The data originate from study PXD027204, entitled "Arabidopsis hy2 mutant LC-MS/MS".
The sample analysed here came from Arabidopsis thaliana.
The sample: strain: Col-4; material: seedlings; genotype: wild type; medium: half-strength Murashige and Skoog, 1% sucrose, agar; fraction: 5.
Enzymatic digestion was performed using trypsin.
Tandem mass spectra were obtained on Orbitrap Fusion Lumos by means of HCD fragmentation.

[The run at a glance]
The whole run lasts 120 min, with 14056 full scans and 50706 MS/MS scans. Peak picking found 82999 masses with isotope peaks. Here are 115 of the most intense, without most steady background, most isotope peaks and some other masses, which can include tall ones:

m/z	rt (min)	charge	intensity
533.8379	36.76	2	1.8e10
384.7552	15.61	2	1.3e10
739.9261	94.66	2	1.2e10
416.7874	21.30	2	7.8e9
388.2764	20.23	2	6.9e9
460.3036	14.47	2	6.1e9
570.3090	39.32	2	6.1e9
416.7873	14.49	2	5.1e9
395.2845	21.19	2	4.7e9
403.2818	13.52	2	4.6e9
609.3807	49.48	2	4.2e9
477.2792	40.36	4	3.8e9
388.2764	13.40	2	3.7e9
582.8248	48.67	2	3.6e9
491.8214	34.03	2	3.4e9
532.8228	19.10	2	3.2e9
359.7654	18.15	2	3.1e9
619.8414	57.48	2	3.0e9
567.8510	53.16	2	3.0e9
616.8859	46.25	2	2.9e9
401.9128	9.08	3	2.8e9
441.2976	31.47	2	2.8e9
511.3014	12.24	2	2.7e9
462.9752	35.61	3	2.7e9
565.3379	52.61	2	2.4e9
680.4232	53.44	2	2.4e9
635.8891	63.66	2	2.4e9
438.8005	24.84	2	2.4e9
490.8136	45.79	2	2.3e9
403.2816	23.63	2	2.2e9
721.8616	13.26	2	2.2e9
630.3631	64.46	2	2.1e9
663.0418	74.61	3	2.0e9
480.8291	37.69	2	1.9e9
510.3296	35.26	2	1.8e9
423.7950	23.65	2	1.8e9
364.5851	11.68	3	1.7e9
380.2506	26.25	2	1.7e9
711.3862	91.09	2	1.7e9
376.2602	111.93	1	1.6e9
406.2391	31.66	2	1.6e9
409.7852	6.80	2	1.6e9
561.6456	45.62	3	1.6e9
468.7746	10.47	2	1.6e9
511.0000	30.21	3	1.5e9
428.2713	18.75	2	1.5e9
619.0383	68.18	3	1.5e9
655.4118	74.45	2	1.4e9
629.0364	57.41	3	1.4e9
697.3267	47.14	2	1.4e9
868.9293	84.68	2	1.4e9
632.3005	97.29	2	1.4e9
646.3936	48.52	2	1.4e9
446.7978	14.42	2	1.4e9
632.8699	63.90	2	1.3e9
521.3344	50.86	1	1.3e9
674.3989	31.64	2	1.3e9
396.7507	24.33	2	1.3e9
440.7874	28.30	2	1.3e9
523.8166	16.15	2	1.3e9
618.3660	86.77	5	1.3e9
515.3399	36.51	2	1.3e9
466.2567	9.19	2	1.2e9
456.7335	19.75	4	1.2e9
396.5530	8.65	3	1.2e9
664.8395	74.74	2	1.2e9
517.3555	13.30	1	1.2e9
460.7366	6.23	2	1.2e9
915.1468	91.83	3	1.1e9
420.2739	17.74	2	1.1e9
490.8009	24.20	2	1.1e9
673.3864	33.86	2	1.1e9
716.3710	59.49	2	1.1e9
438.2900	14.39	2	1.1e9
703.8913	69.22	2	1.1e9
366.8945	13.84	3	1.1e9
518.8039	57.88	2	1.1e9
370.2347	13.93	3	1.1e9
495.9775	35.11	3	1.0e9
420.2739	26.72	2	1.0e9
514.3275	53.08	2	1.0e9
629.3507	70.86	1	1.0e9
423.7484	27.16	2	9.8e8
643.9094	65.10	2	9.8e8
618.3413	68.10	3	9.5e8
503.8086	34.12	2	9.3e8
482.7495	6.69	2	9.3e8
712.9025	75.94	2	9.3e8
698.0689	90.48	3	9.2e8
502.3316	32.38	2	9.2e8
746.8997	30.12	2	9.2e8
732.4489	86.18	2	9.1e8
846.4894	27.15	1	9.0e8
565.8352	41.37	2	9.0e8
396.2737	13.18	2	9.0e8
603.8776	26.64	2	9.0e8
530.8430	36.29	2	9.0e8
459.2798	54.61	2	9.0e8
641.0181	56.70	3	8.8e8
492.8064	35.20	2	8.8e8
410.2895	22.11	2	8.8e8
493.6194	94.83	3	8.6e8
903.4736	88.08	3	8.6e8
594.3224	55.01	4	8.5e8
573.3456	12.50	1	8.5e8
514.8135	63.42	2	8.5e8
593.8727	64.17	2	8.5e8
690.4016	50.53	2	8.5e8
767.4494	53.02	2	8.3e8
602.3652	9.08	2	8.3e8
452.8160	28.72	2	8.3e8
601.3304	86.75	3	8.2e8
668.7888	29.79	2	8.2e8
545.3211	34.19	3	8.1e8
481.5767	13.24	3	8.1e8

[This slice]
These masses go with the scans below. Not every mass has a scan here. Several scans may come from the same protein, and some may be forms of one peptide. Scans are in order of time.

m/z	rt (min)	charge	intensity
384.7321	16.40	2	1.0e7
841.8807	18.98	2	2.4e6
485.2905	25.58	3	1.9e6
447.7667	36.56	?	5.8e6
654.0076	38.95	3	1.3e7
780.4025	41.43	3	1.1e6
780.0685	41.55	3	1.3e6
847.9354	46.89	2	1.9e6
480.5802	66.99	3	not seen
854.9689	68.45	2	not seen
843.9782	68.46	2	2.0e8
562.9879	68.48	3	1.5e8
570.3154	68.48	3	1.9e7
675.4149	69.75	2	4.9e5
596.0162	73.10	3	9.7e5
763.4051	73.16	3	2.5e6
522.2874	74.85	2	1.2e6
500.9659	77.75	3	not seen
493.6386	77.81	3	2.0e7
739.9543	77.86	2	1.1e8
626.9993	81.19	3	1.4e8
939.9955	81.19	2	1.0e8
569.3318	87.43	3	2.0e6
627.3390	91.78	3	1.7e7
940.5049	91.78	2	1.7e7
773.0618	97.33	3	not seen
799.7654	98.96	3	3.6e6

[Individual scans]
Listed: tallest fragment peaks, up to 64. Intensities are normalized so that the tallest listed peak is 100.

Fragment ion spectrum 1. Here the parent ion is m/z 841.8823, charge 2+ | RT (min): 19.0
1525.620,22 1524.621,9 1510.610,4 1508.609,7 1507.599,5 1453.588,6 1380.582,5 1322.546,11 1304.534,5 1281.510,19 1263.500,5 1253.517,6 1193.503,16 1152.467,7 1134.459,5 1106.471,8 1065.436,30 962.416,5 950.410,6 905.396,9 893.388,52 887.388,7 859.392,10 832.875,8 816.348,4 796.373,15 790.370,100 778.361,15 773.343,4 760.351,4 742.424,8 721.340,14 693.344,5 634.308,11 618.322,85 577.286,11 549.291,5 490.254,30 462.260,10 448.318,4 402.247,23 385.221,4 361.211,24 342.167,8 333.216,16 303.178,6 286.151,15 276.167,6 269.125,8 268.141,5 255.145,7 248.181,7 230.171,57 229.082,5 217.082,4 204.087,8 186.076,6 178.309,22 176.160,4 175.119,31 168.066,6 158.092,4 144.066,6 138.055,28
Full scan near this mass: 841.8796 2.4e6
Peak labels:
  175.119 y1
  303.178 y2
  402.247 y3
  618.322 y5
  790.370 y7
  905.396 y8
  962.416 y9
  1106.471 y11
  1193.503 y12
  1322.546 y13
  361.211 b1
  490.254 b2
  577.286 b3
  634.308 b4
  721.340 b5
  778.361 b6
  893.388 b7
  950.410 b8
  1065.436 b9
  1152.467 b10
  1281.510 b11
  1380.582 b12
  158.092 y1-17
  286.151 y2-17
  385.221 y3-17
  773.343 y7-17
  887.388 y8-18
  1304.534 y13-18
  760.351 b6-18
  1134.459 b10-18
  1263.500 b11-18
  333.216 a1
  462.260 a2
  549.291 a3
  693.344 a5
  1253.517 a11
  832.875 prec-18^2+
  217.082 internal ES
  230.171 intact tag
Peptide call: (+229.16)-MESGSGN(+0.98)GDSEVQR
Confidence in the match: 99%
Protein: hypothetical protein (AT9943_LOCUS19623, A0A7G2FBV7) (or a close relative)

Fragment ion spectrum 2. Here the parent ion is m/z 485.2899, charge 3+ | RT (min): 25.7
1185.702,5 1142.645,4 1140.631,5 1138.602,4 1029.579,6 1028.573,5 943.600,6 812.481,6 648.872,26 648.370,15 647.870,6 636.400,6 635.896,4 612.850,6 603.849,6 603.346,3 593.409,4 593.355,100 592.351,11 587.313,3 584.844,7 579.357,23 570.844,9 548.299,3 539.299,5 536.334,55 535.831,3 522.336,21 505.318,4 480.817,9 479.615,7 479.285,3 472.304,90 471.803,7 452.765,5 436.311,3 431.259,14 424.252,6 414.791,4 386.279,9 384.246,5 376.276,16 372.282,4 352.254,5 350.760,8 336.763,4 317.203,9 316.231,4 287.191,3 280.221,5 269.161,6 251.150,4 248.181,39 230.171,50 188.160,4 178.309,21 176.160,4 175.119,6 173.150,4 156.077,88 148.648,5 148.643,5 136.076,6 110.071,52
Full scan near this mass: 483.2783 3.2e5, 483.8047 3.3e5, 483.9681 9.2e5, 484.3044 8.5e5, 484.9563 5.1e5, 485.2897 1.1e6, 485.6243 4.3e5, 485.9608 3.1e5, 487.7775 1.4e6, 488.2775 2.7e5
Peak labels:
  156.077 y1
  269.161 y2
  350.760 b2^2+
  386.279 b3^2+
  414.791 b4^2+
  943.600 b5
  472.304 b5^2+
  536.334 b6^2+
  1185.702 b7
  593.355 b7^2+
  251.150 y2-18
  584.844 b7-17^2+
  479.285 prec-18^3+
  479.615 prec-17^3+
  110.071 immonium H
  230.171 intact tag
Peptide call: (+229.16)-K(+229.16)LAGDQNLH
Confidence in the match: 99%
Protein: hypothetical protein (AT9943_LOCUS19623, A0A7G2FBV7) (or a close relative)

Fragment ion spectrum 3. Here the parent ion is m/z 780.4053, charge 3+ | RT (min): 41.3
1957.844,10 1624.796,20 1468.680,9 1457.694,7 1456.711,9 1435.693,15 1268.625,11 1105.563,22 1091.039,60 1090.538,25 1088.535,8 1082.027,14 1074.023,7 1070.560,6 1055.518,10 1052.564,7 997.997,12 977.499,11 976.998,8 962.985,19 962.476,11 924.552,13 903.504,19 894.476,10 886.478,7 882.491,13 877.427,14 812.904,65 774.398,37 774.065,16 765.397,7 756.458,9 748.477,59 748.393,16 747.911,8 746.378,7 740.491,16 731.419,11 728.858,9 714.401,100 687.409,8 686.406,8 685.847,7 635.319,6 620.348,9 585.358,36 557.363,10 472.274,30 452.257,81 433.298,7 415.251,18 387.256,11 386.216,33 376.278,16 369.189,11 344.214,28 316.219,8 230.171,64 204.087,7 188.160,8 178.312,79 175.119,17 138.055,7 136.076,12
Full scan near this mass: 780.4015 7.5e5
Peak labels:
  175.119 y1
  386.216 y4
  903.504 y6
  452.257 y6^2+
  1105.563 y8
  1268.625 y9
  1456.711 y11
  728.858 y11^2+
  1624.796 y13
  812.904 y13^2+
  877.427 y14^2+
  962.476 y16^2+
  997.997 y17^2+
  344.214 b1
  415.251 b2
  472.274 b3
  585.358 b4
  714.401 b5
  882.491 b7
  1435.693 b12
  976.998 b14^2+
  369.189 y4-17
  886.478 y6-17
  1088.535 y8-17
  1052.564 b9-18
  1074.023 b17-17^2+
  316.219 a1
  387.256 a2
  557.363 a4
  686.406 a5
  774.065 prec-18^3+
  774.398 prec-17^3+
  136.076 immonium Y
  230.171 intact tag
  687.409 a5 iso1
  962.985 y16^2+ iso1
  977.499 b14^2+ iso1
Peptide call: (+229.16)-NAGIEPASTYSDC(+57.02)K(+229.16)PGGR via the M+1 peak
Confidence in the match: 99%
Protein: Protein root UVB sensitive 1, chloroplastic (RUS1, Q7X6P3)

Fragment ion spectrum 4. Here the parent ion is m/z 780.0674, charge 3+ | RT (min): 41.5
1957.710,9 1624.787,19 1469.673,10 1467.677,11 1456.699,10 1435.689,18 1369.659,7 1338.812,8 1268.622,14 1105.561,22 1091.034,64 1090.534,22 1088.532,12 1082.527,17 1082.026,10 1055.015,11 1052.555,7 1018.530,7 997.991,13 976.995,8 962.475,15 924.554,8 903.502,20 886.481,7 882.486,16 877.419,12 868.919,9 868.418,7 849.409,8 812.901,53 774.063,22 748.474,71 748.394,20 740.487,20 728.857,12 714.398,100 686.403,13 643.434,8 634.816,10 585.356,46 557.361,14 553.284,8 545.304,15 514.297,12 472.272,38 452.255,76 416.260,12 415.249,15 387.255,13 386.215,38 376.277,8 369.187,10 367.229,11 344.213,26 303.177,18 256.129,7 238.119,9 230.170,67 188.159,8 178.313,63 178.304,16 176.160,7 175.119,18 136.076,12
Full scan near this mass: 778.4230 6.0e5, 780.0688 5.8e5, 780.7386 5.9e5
Peak labels:
  175.119 y1
  386.215 y4
  903.502 y6
  452.255 y6^2+
  1018.530 y7
  1105.561 y8
  553.284 y8^2+
  1268.622 y9
  634.816 y9^2+
  1456.699 y11
  728.857 y11^2+
  1624.787 y13
  812.901 y13^2+
  877.419 y14^2+
  962.475 y16^2+
  997.991 y17^2+
  344.213 b1
  415.249 b2
  472.272 b3
  585.356 b4
  714.398 b5
  882.486 b7
  1435.689 b12
  976.995 b14^2+
  369.187 y4-17
  886.481 y6-17
  1088.532 y8-17
  868.418 y14-18^2+
  1052.555 b9-18
  387.255 a2
  557.361 a4
  686.403 a5
  774.063 prec-18^3+
  238.119 internal PAS-18
  256.129 internal PAS
  136.076 immonium Y
  230.170 intact tag
  868.919 y14-18^2+ iso1
Peptide call: (+229.16)-NAGIEPASTYSDC(+57.02)K(+229.16)PGGR
Confidence in the match: 99%
Protein: Protein root UVB sensitive 1, chloroplastic (RUS1, Q7X6P3)

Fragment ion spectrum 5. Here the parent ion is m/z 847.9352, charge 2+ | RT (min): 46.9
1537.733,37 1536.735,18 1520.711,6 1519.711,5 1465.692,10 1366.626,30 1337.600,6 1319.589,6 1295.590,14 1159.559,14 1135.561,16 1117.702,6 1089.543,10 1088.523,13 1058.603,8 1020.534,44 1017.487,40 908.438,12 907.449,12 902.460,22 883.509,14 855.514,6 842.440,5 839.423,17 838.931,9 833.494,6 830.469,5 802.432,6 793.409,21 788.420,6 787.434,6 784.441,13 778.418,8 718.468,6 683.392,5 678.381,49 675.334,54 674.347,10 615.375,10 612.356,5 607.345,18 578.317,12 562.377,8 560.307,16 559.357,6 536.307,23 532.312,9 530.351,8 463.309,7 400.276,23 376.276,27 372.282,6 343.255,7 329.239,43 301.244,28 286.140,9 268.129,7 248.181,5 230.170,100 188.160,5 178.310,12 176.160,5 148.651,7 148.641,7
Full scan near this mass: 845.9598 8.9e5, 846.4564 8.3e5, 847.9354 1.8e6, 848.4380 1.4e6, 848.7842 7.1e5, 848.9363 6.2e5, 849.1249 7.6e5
Peak labels:
  376.276 y1
  536.307 y2
  607.345 y3
  678.381 y4
  793.409 y5
  907.449 y6
  1020.534 y7
  1135.561 y8
  1295.590 y9
  1366.626 y10
  329.239 b1
  400.276 b2
  560.307 b3
  675.334 b4
  788.420 b5
  902.460 b6
  1017.487 b7
  1088.523 b8
  1159.559 b9
  1319.589 b10
  301.244 a1
  372.282 a2
  532.312 a3
  838.931 prec-18^2+
  839.423 prec-17^2+
  230.170 intact tag
Peptide call: (+229.16)-VAC(+57.02)N(+0.98)LNDAAC(+57.02)K(+229.16)
Confidence in the match: 98%
Protein: Peptidyl-prolyl cis-trans isomerase FKBP62 (FKBP62, Q38931)

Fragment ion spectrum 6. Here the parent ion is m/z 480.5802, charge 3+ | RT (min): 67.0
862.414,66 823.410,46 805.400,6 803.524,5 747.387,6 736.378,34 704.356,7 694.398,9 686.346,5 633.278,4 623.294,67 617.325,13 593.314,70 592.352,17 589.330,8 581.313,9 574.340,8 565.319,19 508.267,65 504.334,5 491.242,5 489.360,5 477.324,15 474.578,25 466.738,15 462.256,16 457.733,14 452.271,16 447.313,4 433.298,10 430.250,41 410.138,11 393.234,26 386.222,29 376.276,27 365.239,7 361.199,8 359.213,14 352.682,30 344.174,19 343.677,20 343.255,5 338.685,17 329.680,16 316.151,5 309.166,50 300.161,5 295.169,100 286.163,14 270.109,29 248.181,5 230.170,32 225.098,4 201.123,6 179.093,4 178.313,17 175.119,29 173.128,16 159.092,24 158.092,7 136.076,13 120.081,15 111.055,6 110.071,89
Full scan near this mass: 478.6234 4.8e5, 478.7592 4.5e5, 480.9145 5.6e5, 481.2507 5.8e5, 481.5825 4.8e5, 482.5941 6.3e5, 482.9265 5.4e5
Peak labels:
  175.119 y1
  361.199 y2
  508.267 y3
  623.294 y4
  736.378 y5
  823.410 y6
  393.234 b1
  617.325 b3
  309.166 b3^2+
  704.356 b4
  352.682 b4^2+
  466.738 b6^2+
  158.092 y1-17
  344.174 y2-17
  491.242 y3-17
  805.400 y6-18
  462.256 b2-18
  300.161 b3-18^2+
  686.346 b4-18
  343.677 b4-18^2+
  457.733 b6-18^2+
  365.239 a1
  452.271 a2
  589.330 a3
  474.578 prec-18^3+
  173.128 internal SI-28
  201.123 internal SI
  225.098 internal SH
  316.151 internal SID
  110.071 immonium H
  120.081 immonium F
  136.076 immonium Y
  159.092 immonium W
  230.170 intact tag
Peptide call: (+229.16)-YSHSIDFWR
Confidence in the match: 99%
Protein: Probable protein arginine N-methyltransferase 6 (PRMT6, Q08A71)

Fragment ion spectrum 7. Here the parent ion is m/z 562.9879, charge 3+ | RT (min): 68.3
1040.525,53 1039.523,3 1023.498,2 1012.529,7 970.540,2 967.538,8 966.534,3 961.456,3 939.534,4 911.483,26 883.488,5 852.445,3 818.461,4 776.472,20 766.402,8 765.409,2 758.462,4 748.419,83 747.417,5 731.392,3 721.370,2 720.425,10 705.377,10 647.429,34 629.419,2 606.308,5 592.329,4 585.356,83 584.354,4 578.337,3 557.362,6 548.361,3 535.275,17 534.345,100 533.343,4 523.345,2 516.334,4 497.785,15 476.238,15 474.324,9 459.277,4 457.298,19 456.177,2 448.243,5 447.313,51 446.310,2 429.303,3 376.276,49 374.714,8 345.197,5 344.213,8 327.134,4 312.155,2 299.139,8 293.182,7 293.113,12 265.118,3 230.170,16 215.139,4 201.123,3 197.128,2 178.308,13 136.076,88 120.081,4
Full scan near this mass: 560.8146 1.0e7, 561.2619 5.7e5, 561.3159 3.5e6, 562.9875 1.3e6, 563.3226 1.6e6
Peak labels:
  376.276 y1
  447.313 y2
  534.345 y3
  647.429 y4
  776.472 y5
  939.534 y6
  344.213 b1
  457.298 b2
  585.356 b3
  748.419 b4
  911.483 b5
  1040.525 b6
  516.334 y3-18
  629.419 y4-18
  758.462 y5-18
  731.392 b4-17
  1023.498 b6-17
  429.303 a2
  557.362 a3
  720.425 a4
  883.488 a5
  1012.529 a6
  201.123 internal IS
  265.118 internal YE-28
  293.113 internal YE
  299.139 internal YY-28
  327.134 internal YY
  456.177 internal YYE
  136.076 immonium Y
  230.170 intact tag
Peptide call: (+229.16)-NLQYYEISAK(+229.16)
Confidence in the match: 99%
Protein: hypothetical protein (AT9943_LOCUS19623, A0A7G2FBV7) (or a close relative)

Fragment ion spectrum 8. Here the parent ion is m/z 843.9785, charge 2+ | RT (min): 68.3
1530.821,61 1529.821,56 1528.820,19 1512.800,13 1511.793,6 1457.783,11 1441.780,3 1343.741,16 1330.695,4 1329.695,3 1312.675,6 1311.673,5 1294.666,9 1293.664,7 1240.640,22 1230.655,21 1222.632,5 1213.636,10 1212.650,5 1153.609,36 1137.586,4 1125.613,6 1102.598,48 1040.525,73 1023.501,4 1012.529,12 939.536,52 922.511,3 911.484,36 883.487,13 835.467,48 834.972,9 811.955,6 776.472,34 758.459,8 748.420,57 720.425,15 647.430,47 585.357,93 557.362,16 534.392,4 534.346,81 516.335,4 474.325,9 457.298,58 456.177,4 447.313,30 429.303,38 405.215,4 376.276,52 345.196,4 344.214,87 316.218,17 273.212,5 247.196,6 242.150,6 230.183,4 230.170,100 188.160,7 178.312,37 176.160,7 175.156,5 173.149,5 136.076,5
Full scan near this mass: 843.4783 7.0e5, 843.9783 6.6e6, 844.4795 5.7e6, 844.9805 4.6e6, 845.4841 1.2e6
Same neutral mass as scan 7, at another charge and at about the same time. The peaks in common include scan 7's b5, b6, y1, y2, y3, y4, y5 and y6.
Peak labels:
  376.276 y1
  447.313 y2
  534.346 y3
  647.430 y4
  776.472 y5
  939.536 y6
  1102.598 y7
  1230.655 y8
  1343.741 y9
  344.214 b1
  457.298 b2
  585.357 b3
  748.420 b4
  911.484 b5
  1040.525 b6
  1153.609 b7
  1240.640 b8
  1311.673 b9
  516.335 y3-18
  758.459 y5-18
  922.511 y6-17
  1212.650 y8-18
  1213.636 y8-17
  1023.501 b6-17
  1222.632 b8-18
  1293.664 b9-18
  316.218 a1
  429.303 a2
  557.362 a3
  720.425 a4
  883.487 a5
  1012.529 a6
  1125.613 a7
  834.972 prec-18^2+
  835.467 prec-17^2+
  242.150 internal LQ
  405.215 internal LQY
  456.177 internal YYE
  136.076 immonium Y
  230.170 intact tag
  1294.666 b9-18 iso1
  1312.675 b9 iso1
Peptide call: (+229.16)-NLQYYEISAK(+229.16)
Confidence in the match: 99%
Protein: hypothetical protein (AT9943_LOCUS19623, A0A7G2FBV7) (or a close relative)

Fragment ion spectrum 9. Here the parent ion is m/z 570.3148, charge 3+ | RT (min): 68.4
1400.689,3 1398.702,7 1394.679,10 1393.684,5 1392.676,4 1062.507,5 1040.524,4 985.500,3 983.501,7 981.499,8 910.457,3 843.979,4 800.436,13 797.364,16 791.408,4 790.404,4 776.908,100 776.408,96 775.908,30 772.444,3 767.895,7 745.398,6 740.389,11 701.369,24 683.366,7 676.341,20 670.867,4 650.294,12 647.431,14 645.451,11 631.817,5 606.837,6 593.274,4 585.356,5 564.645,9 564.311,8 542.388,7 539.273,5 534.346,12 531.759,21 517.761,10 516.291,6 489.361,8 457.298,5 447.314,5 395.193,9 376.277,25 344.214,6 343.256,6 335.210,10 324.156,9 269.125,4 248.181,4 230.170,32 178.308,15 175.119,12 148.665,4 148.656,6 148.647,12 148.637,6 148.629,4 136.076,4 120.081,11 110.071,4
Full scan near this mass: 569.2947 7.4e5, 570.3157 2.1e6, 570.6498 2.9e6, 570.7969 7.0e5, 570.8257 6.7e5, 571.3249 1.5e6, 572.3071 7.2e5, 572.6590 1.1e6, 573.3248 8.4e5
Peak labels:
  376.277 y1
  447.314 y2
  534.346 y3
  647.431 y4
  683.366 y9^2+
  344.214 b1
  457.298 b2
  585.356 b3
  1062.507 b6
  564.311 prec-18^3+
  564.645 prec-17^3+
  136.076 immonium Y
  230.170 intact tag
Peptide call: (+229.16)-NLQYYEISAK(+229.16) + a sodium ion in place of a proton (+21.982 Da) (site open)
Confidence in the match: 40%
Other contenders: anything else, probability 60%
Protein: hypothetical protein (AT9943_LOCUS19623, A0A7G2FBV7) (or a close relative), if the peptide is right

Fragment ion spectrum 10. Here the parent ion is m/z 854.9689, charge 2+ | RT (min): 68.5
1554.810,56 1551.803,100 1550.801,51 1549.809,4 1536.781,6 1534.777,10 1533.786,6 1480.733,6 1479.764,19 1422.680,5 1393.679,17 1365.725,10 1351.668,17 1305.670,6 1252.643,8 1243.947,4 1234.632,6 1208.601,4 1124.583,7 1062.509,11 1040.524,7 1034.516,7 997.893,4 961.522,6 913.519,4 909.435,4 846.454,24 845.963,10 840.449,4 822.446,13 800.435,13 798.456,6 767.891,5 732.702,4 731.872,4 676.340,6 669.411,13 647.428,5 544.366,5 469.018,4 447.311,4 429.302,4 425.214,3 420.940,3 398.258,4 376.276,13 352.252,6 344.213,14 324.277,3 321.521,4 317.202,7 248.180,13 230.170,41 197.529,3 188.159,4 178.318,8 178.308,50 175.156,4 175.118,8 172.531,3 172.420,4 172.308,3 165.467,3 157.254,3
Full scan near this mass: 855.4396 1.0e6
Compared with scan 8, this peptide measures about 21.98 Da heavier. The peaks in common include scan 8's b1, y1, y2 and y4. Shifted by that mass: that scan's b6 to 1062.509, y5 to 798.456, y6 to 961.522, y7 to 1124.583, y8 to 1252.643.
Peak labels:
  376.276 y1
  447.311 y2
  647.428 y4
  798.456 y5
  961.522 y6
  1124.583 y7
  1252.643 y8
  1365.725 y9
  344.213 b1
  1062.509 b6
  1234.632 y8-18
  429.302 a2
  1034.516 a6
  845.963 prec-18^2+
  846.454 prec-17^2+
  230.170 intact tag
Peptide call: (+229.16)-NLQYYEISAK(+229.16) and a sodium ion in place of a proton (+21.982 Da), position not fixed by the fragments
Confidence in the match: 90%
Protein: hypothetical protein (AT9943_LOCUS19623, A0A7G2FBV7) (or a close relative)

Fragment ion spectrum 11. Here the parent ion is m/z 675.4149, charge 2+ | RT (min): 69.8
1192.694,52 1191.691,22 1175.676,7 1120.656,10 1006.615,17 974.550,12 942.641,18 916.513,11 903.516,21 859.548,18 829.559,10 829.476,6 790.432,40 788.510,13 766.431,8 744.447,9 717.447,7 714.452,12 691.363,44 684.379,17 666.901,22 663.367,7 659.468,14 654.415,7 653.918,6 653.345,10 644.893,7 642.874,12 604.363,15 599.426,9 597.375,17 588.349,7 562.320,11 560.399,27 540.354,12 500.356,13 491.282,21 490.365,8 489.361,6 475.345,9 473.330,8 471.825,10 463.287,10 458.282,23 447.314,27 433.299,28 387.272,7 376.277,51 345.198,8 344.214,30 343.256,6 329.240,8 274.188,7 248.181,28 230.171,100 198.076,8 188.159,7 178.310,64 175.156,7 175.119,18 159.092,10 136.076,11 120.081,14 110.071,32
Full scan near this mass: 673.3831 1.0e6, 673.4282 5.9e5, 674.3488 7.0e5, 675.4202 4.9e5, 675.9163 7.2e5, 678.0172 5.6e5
Peak labels:
  376.277 y1
  447.314 y2
  560.399 y3
  659.468 y4
  788.510 y5
  859.548 y6
  1006.615 y7
  344.214 b1
  491.282 b2
  562.320 b3
  691.363 b4
  790.432 b5
  903.516 b6
  974.550 b7
  463.287 a2
  663.367 a4
  666.901 prec-17^2+
  120.081 immonium F
  230.171 intact tag
Peptide call: (+229.16)-NFAEVIAK(+229.16)
Confidence in the match: 99%
Protein: Protein root UVB sensitive 1, chloroplastic (RUS1, Q7X6P3)

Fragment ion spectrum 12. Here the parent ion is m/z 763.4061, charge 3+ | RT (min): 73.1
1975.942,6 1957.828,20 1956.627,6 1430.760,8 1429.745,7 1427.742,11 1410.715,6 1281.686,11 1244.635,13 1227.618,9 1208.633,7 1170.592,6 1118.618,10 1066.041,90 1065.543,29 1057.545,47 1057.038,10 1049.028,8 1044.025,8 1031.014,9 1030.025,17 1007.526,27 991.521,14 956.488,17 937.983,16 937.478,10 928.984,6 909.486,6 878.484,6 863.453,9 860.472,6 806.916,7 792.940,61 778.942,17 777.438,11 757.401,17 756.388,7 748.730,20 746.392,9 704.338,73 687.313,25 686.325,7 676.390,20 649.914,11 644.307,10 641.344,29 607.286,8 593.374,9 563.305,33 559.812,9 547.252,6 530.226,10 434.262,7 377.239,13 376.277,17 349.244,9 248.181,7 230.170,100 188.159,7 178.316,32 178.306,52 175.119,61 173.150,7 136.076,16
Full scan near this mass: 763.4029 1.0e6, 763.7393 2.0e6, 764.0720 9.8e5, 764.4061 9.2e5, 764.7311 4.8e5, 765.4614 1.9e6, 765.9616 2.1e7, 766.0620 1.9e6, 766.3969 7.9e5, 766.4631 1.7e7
Peak labels:
  175.119 y1
  607.286 y5
  704.338 y6
  1118.618 y8
  559.812 y8^2+
  1281.686 y9
  641.344 y9^2+
  1410.715 y10
  756.388 y11^2+
  806.916 y12^2+
  863.453 y13^2+
  956.488 y15^2+
  377.239 b1
  434.262 b2
  563.305 b3
  676.390 b4
  777.438 b5
  878.484 b6
  1007.526 b7
  1170.592 b8
  1227.618 b9
  792.940 b10^2+
  1057.545 b15^2+
  686.325 y6-18
  687.313 y6-17
  860.472 b6-18
  991.521 b14-17^2+
  1049.028 b15-17^2+
  349.244 a1
  757.401 prec-18^3+
  530.226 internal PPGYD
  136.076 immonium Y
  230.170 intact tag
Peptide call: (+229.16)-FGELTTEYGK(+229.16)PPGYDR
Confidence in the match: 99%
Protein: Dolichyl-diphosphooligosaccharide--protein glycosyltransferase subunit STT3B (STT3B, Q9FX21)

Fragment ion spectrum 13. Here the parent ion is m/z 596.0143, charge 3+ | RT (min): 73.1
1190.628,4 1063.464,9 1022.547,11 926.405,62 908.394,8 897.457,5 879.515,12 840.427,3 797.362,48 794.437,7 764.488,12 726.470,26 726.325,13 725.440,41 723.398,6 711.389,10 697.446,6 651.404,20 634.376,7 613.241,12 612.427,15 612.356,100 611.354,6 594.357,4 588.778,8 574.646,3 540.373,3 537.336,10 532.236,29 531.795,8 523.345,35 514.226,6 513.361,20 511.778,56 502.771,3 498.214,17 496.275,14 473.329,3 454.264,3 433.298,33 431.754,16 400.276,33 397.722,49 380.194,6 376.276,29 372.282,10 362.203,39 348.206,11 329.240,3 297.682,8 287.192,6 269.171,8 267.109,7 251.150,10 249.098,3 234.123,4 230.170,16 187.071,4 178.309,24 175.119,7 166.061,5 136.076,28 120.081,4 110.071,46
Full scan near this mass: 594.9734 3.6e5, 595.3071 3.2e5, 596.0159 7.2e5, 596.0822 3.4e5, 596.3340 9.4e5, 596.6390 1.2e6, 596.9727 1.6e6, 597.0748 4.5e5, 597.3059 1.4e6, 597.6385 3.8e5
Peak labels:
  376.276 y1
  523.345 y2
  651.404 y3
  764.488 y4
  879.515 y5
  287.192 b1
  400.276 b2
  537.336 b3
  269.171 b3^2+
  594.357 b4
  297.682 b4^2+
  723.398 b5
  362.203 b5^2+
  794.437 b6
  397.722 b6^2+
  454.264 b7^2+
  1022.547 b8
  511.778 b8^2+
  634.376 y3-17
  502.771 b8-18^2+
  372.282 a2
  187.071 internal GE
  251.150 internal IH
  110.071 immonium H
  120.081 immonium F
  230.170 intact tag
Peptide call: (+229.16)-GIHGEALDLQFK(+229.16)
Confidence in the match: 99%
Protein: T15B16.3 protein (T15B16.3, Q9ZSI3)
Probably co-isolated: (+229.16)-VALVNYGEDYGK(+229.16), charge 3, m/z 596.00; its peaks: y2 433.298, b3 513.361, b4 612.427, y4 711.389, b5 726.470, y5 840.427, y6 897.457, b9 1190.628

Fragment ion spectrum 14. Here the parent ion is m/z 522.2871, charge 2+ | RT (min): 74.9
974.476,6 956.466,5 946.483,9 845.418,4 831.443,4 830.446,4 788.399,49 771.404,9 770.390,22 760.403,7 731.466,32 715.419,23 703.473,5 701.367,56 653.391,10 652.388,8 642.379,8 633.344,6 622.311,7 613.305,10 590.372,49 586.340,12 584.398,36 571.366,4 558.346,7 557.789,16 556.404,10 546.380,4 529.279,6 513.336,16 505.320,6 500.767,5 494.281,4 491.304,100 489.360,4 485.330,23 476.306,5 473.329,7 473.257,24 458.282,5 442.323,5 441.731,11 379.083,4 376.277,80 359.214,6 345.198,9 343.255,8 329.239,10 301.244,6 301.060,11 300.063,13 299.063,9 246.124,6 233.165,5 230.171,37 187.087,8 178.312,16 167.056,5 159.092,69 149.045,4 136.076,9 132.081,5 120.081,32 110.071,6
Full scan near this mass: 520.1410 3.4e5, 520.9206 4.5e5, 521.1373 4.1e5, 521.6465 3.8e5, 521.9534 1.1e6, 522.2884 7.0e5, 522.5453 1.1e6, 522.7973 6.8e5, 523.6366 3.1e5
Peak labels: none
Peptide call: no reliable match
Some peaks fit a peptide that may have been co-isolated: (+229.16)-DQLDSWVDK(+229.16), charge 3, m/z 521.95; its peaks: y1 376.277, b2 473.257, y2 491.304, b3 586.340, y3 590.372, b4 701.367, b5 788.399, b6 974.476

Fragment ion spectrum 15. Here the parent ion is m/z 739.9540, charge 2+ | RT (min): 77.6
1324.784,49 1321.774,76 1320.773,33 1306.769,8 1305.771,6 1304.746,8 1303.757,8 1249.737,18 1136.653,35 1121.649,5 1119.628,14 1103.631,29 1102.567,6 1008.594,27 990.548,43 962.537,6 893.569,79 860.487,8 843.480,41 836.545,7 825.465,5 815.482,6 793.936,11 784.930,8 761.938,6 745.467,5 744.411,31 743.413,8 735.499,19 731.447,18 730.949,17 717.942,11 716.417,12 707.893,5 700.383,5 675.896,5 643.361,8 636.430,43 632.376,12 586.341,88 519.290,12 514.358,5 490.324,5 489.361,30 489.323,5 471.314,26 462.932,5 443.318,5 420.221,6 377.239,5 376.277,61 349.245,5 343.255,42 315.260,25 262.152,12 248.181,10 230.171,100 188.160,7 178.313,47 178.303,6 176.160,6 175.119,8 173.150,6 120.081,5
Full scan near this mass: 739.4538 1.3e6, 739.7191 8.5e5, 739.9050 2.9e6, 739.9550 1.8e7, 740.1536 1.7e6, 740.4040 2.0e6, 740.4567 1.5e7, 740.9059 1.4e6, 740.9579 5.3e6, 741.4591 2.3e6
Peak labels:
  376.277 y1
  489.361 y2
  636.430 y3
  735.499 y4
  836.545 y5
  893.569 y6
  1008.594 y7
  1136.653 y8
  343.255 b1
  471.314 b2
  586.341 b3
  643.361 b4
  744.411 b5
  843.480 b6
  990.548 b7
  1103.631 b8
  1119.628 y8-17
  825.465 b6-18
  315.260 a1
  443.318 a2
  716.417 a5
  815.482 a6
  730.949 prec-18^2+
  731.447 prec-17^2+
  120.081 immonium F
  230.171 intact tag
Peptide call: (+229.16)-LQDGTVFLK(+229.16)
Confidence in the match: 99%
Protein: Peptidyl-prolyl cis-trans isomerase FKBP62 (FKBP62, Q38931)

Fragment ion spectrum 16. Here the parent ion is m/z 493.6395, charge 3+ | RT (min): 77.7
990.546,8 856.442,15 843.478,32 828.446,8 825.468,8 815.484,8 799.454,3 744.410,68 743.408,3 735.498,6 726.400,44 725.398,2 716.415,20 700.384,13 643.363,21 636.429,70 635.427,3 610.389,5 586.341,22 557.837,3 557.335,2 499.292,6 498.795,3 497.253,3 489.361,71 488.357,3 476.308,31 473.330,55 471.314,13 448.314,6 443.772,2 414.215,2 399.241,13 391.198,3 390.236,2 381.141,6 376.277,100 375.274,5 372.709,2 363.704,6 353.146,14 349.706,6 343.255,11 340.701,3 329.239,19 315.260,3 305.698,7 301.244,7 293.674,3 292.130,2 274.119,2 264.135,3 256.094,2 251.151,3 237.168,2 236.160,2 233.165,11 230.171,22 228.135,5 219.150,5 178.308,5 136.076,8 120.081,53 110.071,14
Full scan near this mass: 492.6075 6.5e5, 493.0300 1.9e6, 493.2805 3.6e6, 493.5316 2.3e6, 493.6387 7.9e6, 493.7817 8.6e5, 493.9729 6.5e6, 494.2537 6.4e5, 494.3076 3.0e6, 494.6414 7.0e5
Same neutral mass as scan 15, in a different charge state and at about the same time. The peaks in common include scan 15's b4, b5, b6, b7, y1, y2, y3 and y4.
Peak labels:
  376.277 y1
  489.361 y2
  636.429 y3
  735.498 y4
  343.255 b1
  471.314 b2
  586.341 b3
  643.363 b4
  744.410 b5
  843.478 b6
  990.546 b7
  726.400 b5-18
  825.468 b6-18
  315.260 a1
  716.415 a5
  815.484 a6
  120.081 immonium F
  230.171 intact tag
Peptide call: (+229.16)-LQDGTVFLK(+229.16)
Confidence in the match: 99%
Protein: Peptidyl-prolyl cis-trans isomerase FKBP62 (FKBP62, Q38931)

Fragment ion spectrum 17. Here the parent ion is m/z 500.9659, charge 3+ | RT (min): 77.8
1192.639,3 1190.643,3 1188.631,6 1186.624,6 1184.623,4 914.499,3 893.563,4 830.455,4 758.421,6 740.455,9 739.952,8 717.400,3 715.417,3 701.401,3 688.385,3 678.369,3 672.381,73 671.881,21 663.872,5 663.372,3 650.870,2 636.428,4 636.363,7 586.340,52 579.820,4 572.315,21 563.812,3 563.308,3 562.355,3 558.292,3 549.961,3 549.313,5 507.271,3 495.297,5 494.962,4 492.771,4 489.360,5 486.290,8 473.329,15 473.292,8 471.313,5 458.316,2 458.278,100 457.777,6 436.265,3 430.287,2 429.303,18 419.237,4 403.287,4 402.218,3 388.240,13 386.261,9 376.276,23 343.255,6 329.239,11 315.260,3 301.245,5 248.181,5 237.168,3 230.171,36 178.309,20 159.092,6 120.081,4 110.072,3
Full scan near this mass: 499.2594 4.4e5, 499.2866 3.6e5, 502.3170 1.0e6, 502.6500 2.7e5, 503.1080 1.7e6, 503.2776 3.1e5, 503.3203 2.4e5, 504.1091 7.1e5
Peak labels:
  376.276 y1
  489.360 y2
  636.428 y3
  893.563 y6
  579.820 y8^2+
  343.255 b1
  471.313 b2
  315.260 a1
  494.962 prec-18^3+
  120.081 immonium F
  230.171 intact tag
  495.297 prec-18^3+ iso1
Peptide call: (+229.16)-LQDGTVFLK(+229.16) + a sodium ion in place of a proton (+21.982 Da) (site open)
Confidence in the match: 40%
Other contenders: anything else, probability 60%
Protein: Peptidyl-prolyl cis-trans isomerase FKBP62 (FKBP62, Q38931), if the peptide is right

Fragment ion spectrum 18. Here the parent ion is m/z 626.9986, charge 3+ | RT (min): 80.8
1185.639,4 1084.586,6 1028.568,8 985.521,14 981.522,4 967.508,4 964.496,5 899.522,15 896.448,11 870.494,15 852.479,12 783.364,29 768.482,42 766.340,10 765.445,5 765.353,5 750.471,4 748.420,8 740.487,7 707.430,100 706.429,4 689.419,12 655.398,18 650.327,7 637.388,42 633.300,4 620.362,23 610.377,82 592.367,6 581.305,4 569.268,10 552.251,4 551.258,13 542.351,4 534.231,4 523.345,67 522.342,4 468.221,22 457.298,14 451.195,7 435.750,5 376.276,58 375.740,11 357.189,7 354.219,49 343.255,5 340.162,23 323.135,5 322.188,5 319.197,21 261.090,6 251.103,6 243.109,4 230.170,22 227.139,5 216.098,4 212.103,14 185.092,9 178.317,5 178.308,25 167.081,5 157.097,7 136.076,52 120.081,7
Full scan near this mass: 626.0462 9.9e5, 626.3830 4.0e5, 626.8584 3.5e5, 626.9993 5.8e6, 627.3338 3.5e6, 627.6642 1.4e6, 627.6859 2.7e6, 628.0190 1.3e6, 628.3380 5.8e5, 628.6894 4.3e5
Peak labels:
  376.276 y1
  523.345 y2
  610.377 y3
  707.430 y4
  354.219 y4^2+
  870.494 y5
  435.750 y5^2+
  985.521 y6
  1084.586 y7
  1185.639 y8
  227.139 b2
  592.367 y3-18
  689.419 y4-18
  852.479 y5-18
  967.508 y6-18
  157.097 internal PS-28
  167.081 internal PS-18
  185.092 internal PS
  212.103 internal PN
  243.109 internal NQ
  340.162 internal PNQ
  468.221 internal PNQQ
  569.268 internal PNQQT
  120.081 immonium F
  136.076 immonium Y
  230.170 intact tag
Peptide call: (+42.01)-ALPNQQTVDYPSFK(+229.16)
Confidence in the match: 99%
Protein: hypothetical protein (AT9943_LOCUS19623, A0A7G2FBV7) (or a close relative)
Probably co-isolated: (+229.16)-LNPTLMESQNFK(+229.16), charge 3, m/z 627.35; its peaks: b2 457.298, y3 637.388, b4 655.398, y4 765.445, b5 768.482, b6 899.522, y6 981.522, b7 1028.568

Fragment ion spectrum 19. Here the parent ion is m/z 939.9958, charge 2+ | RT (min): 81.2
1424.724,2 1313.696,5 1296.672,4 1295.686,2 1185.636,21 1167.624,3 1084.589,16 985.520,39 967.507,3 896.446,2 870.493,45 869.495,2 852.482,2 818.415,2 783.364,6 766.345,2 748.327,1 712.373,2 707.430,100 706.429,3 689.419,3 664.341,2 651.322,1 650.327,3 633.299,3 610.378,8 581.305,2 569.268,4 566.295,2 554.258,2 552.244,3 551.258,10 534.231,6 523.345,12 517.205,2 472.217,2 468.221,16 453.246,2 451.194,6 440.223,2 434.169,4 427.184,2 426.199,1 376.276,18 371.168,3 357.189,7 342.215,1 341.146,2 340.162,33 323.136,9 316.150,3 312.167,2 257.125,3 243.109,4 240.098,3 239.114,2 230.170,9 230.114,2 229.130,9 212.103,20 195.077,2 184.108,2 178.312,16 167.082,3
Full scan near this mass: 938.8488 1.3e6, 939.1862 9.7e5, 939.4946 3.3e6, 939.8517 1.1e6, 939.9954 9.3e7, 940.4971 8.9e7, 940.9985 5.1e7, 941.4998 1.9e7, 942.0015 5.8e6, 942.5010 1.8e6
Same neutral mass as scan 18, in a different charge state and at about the same time. Recurring here: that scan's y1, y2, y3, y4, y5, y6, y7 and y8.
Peak labels:
  376.276 y1
  523.345 y2
  610.378 y3
  707.430 y4
  870.493 y5
  985.520 y6
  1084.589 y7
  1185.636 y8
  1313.696 y9
  566.295 b5
  689.419 y4-18
  852.482 y5-18
  967.507 y6-18
  1167.624 y8-18
  1295.686 y9-18
  1296.672 y9-17
  1424.724 y10-17
  712.373 y10-18^2+
  818.415 y12-17^2+
  184.108 internal PN-28
  212.103 internal PN
  229.130 internal QQ-28
  230.114 internal QT
  243.109 internal NQ
  257.125 internal QQ
  316.150 internal TVD
  340.162 internal PNQ
  371.168 internal NQQ
  453.246 internal LPNQ
  468.221 internal PNQQ
  472.217 internal NQQT
  569.268 internal PNQQT
  230.170 intact tag
Peptide call: (+42.01)-ALPNQQTVDYPSFK(+229.16)
Confidence in the match: 99%
Protein: hypothetical protein (AT9943_LOCUS19623, A0A7G2FBV7) (or a close relative)

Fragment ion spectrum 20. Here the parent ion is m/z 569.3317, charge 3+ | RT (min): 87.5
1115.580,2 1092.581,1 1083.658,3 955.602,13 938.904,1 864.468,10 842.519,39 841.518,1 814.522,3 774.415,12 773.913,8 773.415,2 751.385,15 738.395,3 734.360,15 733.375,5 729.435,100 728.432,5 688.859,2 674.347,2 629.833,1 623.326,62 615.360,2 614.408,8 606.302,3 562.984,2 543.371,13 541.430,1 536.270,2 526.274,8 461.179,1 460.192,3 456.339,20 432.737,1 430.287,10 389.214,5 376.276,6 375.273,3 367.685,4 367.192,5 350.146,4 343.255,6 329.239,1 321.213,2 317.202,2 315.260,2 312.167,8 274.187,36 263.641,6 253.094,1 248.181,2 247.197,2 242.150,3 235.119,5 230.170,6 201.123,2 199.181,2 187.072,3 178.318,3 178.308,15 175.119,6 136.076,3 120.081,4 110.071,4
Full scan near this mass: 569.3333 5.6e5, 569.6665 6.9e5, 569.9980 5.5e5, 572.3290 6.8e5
Peak labels:
  175.119 y1
  274.187 y2
  389.214 y3
  526.274 y4
  263.641 y4^2+
  623.326 y5
  312.167 y5^2+
  751.385 y6
  864.468 y7
  432.737 y7^2+
  1092.581 y9
  317.202 b1
  430.287 b2
  543.371 b3
  614.408 b4
  729.435 b5
  842.519 b6
  955.602 b7
  1083.658 b8
  606.302 y5-17
  733.375 y6-18
  734.360 y6-17
  367.192 y6-18^2+
  367.685 y6-17^2+
  814.522 a6
  187.072 internal AD
  235.119 internal PH
  242.150 internal IQ
  253.094 internal HD
  350.146 internal PHD
  110.071 immonium H
  230.170 intact tag
Peptide call: (+229.16)-SLLADIIQPHDVR
Confidence in the match: 99%
Protein: Protein tesmin/TSO1-like CXC 5 (TCX5, Q9SZD1)

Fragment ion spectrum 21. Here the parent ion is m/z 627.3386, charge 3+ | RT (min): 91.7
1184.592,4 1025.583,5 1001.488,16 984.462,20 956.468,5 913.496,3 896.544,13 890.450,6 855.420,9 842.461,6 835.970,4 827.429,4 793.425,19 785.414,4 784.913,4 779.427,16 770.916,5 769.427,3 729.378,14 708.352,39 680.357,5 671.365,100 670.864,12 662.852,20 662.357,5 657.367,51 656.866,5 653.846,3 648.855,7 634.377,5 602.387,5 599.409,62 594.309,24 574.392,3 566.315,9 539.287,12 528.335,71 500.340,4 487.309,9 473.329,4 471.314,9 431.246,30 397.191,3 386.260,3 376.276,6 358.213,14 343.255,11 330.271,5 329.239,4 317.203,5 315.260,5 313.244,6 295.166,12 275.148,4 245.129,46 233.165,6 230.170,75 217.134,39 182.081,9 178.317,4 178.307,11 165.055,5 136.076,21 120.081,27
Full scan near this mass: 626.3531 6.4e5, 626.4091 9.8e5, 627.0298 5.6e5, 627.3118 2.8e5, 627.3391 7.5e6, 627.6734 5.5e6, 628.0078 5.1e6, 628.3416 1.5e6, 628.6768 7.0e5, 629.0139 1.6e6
Peak labels:
  182.081 y1
  295.166 y2
  539.287 y4
  896.544 y5
  1025.583 y6
  317.203 b1
  431.246 b2
  594.309 b3
  708.352 b4
  855.420 b5
  984.462 b6
  671.365 b7^2+
  793.425 b9^2+
  662.357 b7-18^2+
  662.852 b7-17^2+
  784.913 b9-17^2+
  566.315 a3
  680.357 a4
  827.429 a5
  956.468 a6
  358.213 internal PFL
  602.387 internal K(+229.16)PF
  634.377 internal FEK(+229.16)
  120.081 immonium F
  136.076 immonium Y
  230.170 intact tag
  785.414 b9-17^2+ iso1
Peptide call: (+229.16)-SNYNFEK(+229.16)PFLY
Confidence in the match: 99%
Protein: hypothetical protein (AT9943_LOCUS19623, A0A7G2FBV7) (or a close relative)

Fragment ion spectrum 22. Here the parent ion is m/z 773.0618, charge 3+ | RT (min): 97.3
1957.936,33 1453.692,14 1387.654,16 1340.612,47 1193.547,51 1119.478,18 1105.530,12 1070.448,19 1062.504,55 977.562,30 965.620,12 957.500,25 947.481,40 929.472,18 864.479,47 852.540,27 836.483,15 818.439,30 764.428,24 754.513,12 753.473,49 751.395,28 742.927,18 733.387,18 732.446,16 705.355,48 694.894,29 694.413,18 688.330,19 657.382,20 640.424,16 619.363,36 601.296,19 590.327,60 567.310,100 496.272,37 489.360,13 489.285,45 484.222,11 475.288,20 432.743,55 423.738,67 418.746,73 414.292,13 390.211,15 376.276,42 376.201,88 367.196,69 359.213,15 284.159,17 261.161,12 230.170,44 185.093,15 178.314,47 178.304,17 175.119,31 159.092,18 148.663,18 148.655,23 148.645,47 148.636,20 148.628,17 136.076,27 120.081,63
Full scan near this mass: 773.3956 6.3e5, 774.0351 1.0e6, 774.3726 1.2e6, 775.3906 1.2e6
Peak labels:
  175.119 y1
  390.211 y4
  590.327 y6
  705.355 y7
  818.439 y8
  947.481 y9
  1062.504 y10
  1193.547 y11
  1340.612 y12
  1453.692 y13
  359.213 b1
  496.272 b2
  567.310 b3
  284.159 b3^2+
  751.395 b5
  376.201 b5^2+
  864.479 b6
  432.743 b6^2+
  977.562 b7
  489.285 b7^2+
  688.330 y7-17
  929.472 y9-18
  733.387 b5-18
  367.196 b5-18^2+
  423.738 b6-18^2+
  836.483 a6
  185.093 internal PS
  261.161 internal IF
  120.081 immonium F
  230.170 intact tag
Peptide call: (+229.16)-EHAPSIIFMDEIDSIGSAR
Confidence in the match: 99%
Protein: hypothetical protein (AT9943_LOCUS19623, A0A7G2FBV7) (or a close relative)

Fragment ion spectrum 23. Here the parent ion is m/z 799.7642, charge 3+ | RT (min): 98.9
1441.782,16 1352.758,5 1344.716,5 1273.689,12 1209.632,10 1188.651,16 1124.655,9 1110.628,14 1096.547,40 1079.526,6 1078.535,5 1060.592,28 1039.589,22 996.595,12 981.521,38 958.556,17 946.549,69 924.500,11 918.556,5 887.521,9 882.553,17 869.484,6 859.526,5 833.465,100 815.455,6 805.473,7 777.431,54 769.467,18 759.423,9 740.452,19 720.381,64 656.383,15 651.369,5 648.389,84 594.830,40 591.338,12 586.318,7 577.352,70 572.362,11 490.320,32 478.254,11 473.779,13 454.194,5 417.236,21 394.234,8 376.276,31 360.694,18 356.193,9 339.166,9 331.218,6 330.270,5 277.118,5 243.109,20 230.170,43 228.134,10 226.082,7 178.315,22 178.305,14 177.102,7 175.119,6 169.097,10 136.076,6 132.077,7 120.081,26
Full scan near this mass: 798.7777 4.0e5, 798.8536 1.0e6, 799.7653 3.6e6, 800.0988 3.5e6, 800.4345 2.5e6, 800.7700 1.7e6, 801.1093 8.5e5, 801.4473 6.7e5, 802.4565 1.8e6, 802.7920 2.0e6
Peak labels:
  376.276 y1
  490.320 y2
  577.352 y3
  648.389 y4
  777.431 y5
  924.500 y6
  981.521 y7
  1096.547 y8
  1209.632 y9
  331.218 b1
  478.254 b2
  591.338 b3
  720.381 b4
  833.465 b5
  946.549 b6
  1060.592 b7
  1188.651 b8
  759.423 y5-18
  1078.535 y8-18
  1079.526 y8-17
  656.383 b4-64
  769.467 b5-64
  815.455 b5-18
  882.553 b6-64
  996.595 b7-64
  1124.655 b8-64
  1352.758 b10-64
  805.473 a5
  918.556 a6
  228.134 internal LN
  243.109 internal NQ
  277.118 internal FE
  356.193 internal LNQ
  120.081 immonium F
  230.170 intact tag
Peptide call: (+229.16)-TM(+15.99)LELLNQLDGFEASNK(+229.16)
Confidence in the match: 99%
Protein: hypothetical protein (AT9943_LOCUS19623, A0A7G2FBV7) (or a close relative)

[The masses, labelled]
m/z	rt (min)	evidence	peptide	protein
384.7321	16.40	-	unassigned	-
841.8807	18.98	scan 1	(+229.16)-MESGSGN(+0.98)GDSEVQR	hypothetical protein (A0A7G2FBV7) (or a close relative)
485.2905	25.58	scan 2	(+229.16)-K(+229.16)LAGDQNLH	hypothetical protein (A0A7G2FBV7) (or a close relative)
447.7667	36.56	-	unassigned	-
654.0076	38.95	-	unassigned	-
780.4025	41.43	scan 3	(+229.16)-NAGIEPASTYSDC(+57.02)K(+229.16)PGGR via the M+1 peak	RUS1
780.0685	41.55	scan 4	(+229.16)-NAGIEPASTYSDC(+57.02)K(+229.16)PGGR	RUS1
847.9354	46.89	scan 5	(+229.16)-VAC(+57.02)N(+0.98)LNDAAC(+57.02)K(+229.16)	FKBP62
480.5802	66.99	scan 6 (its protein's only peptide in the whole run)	(+229.16)-YSHSIDFWR	PRMT6 (rests on one peptide)
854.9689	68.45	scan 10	(+229.16)-NLQYYEISAK(+229.16) and a sodium ion in place of a proton (+21.982 Da), position not fixed by the fragments	hypothetical protein (A0A7G2FBV7) (or a close relative)
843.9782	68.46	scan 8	(+229.16)-NLQYYEISAK(+229.16)	hypothetical protein (A0A7G2FBV7) (or a close relative)
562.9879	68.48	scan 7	(+229.16)-NLQYYEISAK(+229.16)	hypothetical protein (A0A7G2FBV7) (or a close relative)
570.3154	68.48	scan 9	(+229.16)-NLQYYEISAK(+229.16), carrying a sodium ion in place of a proton (+21.982 Da) at an undetermined site (only a guess)	hypothetical protein (A0A7G2FBV7) (or a close relative), if the peptide is right
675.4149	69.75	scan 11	(+229.16)-NFAEVIAK(+229.16)	RUS1
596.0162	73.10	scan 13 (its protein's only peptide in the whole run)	(+229.16)-GIHGEALDLQFK(+229.16)	T15B16.3 (rests on one peptide)
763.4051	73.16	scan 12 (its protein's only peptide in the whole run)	(+229.16)-FGELTTEYGK(+229.16)PPGYDR	STT3B (rests on one peptide)
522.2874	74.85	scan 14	unassigned	-
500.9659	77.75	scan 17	(+229.16)-LQDGTVFLK(+229.16) with a sodium ion in place of a proton (+21.982 Da); the site is not settled (only a guess)	FKBP62, if the peptide is right
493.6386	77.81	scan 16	(+229.16)-LQDGTVFLK(+229.16)	FKBP62
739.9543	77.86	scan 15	(+229.16)-LQDGTVFLK(+229.16)	FKBP62
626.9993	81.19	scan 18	(+42.01)-ALPNQQTVDYPSFK(+229.16)	hypothetical protein (A0A7G2FBV7) (or a close relative)
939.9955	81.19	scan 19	(+42.01)-ALPNQQTVDYPSFK(+229.16)	hypothetical protein (A0A7G2FBV7) (or a close relative)
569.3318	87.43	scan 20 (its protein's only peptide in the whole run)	(+229.16)-SLLADIIQPHDVR	TCX5 (rests on one peptide)
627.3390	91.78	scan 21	(+229.16)-SNYNFEK(+229.16)PFLY	hypothetical protein (A0A7G2FBV7) (or a close relative)
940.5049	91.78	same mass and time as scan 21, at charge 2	(+229.16)-SNYNFEK(+229.16)PFLY	hypothetical protein (A0A7G2FBV7) (or a close relative)
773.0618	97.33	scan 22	(+229.16)-EHAPSIIFMDEIDSIGSAR	hypothetical protein (A0A7G2FBV7) (or a close relative)
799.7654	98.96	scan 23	(+229.16)-TM(+15.99)LELLNQLDGFEASNK(+229.16)	hypothetical protein (A0A7G2FBV7) (or a close relative)

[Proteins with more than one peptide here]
- Scans 1, 2, 7, 8, 10, 18, 19, 21, 22 and 23: 7 peptides of hypothetical protein (AT9943_LOCUS19623, A0A7G2FBV7). These scans cover residues 231-280, 401-414, 545-565 and 569-577 of its 620 residues. Each could also come from a close relative. Scan 9 may belong here too.
- Scans 3, 4 and 11: 2 peptides of Protein root UVB sensitive 1, chloroplastic (RUS1, Q7X6P3). These scans cover residues 342-349 and 537-554 of its 608 residues.
- Scans 5, 15 and 16: 2 peptides of Peptidyl-prolyl cis-trans isomerase FKBP62 (FKBP62, Q38931). These scans cover residues 301-309 and 449-459 of its 551 residues. Scan 17 may belong here too.